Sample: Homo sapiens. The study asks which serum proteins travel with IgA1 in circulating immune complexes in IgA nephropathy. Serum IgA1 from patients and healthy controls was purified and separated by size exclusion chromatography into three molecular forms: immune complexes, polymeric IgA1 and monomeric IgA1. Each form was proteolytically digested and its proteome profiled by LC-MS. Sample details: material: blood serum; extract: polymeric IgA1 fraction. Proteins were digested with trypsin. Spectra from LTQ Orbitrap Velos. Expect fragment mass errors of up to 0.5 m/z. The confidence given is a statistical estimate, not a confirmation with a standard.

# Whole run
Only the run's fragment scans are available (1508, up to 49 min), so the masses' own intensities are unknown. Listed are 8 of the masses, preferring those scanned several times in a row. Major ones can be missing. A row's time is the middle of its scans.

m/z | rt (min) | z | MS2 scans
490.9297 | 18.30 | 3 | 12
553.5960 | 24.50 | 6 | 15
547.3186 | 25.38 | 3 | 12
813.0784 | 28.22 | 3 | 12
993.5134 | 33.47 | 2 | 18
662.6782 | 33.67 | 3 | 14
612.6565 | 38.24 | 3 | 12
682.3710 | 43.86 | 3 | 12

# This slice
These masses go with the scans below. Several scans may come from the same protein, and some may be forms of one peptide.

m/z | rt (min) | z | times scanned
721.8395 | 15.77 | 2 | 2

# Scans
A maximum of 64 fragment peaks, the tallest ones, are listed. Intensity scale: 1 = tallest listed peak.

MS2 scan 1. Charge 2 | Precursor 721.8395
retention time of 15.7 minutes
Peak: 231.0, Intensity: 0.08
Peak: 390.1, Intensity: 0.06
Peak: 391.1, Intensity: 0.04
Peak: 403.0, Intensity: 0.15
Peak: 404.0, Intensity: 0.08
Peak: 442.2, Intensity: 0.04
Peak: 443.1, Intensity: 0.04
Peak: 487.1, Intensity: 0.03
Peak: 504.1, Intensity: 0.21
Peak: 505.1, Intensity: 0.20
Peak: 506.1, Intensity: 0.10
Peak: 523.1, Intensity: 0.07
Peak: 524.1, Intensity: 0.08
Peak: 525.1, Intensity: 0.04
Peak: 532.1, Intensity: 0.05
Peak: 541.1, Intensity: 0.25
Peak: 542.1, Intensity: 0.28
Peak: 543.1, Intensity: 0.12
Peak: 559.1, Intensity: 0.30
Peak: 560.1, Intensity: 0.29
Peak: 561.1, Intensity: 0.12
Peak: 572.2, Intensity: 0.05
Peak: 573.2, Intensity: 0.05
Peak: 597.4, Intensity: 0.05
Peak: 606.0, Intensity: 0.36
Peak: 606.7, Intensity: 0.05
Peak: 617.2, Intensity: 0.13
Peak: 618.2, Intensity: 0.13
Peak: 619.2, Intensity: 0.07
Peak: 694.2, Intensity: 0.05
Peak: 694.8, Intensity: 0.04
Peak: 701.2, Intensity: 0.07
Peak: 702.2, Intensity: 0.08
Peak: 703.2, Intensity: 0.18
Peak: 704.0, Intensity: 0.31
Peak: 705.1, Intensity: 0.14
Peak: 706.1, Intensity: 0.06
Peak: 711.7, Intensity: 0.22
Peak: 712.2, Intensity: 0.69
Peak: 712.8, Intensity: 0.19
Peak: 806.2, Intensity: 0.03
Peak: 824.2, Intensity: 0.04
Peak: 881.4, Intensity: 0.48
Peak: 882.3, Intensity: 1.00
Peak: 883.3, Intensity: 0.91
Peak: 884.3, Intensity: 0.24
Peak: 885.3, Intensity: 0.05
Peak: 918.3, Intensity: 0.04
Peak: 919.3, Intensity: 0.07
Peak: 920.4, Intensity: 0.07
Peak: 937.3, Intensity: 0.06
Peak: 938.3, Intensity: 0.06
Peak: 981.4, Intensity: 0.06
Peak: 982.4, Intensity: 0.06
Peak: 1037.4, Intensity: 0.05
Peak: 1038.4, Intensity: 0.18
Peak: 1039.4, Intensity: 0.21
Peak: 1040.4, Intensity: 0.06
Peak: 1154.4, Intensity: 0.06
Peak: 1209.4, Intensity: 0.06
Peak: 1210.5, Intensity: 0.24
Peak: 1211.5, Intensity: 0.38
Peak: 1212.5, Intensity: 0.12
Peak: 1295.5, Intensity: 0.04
Ranking: {"ECGKSFSSGSALNR": "40%", "another sequence or form": "60%"}
Source protein: Zinc finger protein 345 (ZNF345, Q14585), if the peptide is right
Assigned peaks: y6+ = 617.2, y7+ = 704.0, y12+ = 1210.5, y12++ = 606.0, b12+ = 1154.4, y5-H2O+ = 542.1, y9-H2O+ = 920.4, y10-H2O++ = 504.1, y13-H2O+ = 1295.5, b5-H2O+ = 487.1, a4+ = 390.1, y5-H2O+ M+1 = 543.1, y7+ M+1 = 705.1

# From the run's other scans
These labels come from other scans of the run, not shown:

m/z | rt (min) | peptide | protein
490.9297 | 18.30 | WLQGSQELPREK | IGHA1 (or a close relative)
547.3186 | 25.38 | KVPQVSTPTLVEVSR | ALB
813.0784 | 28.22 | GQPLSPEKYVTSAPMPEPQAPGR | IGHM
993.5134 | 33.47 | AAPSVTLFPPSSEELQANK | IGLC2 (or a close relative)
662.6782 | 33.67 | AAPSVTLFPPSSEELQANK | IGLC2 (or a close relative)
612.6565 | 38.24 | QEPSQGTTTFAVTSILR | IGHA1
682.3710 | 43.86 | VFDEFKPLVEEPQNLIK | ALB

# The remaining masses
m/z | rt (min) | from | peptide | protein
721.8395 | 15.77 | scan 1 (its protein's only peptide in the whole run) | ECGKSFSSGSALNR (only a guess) | ZNF345, if the peptide is right (rests on one peptide)
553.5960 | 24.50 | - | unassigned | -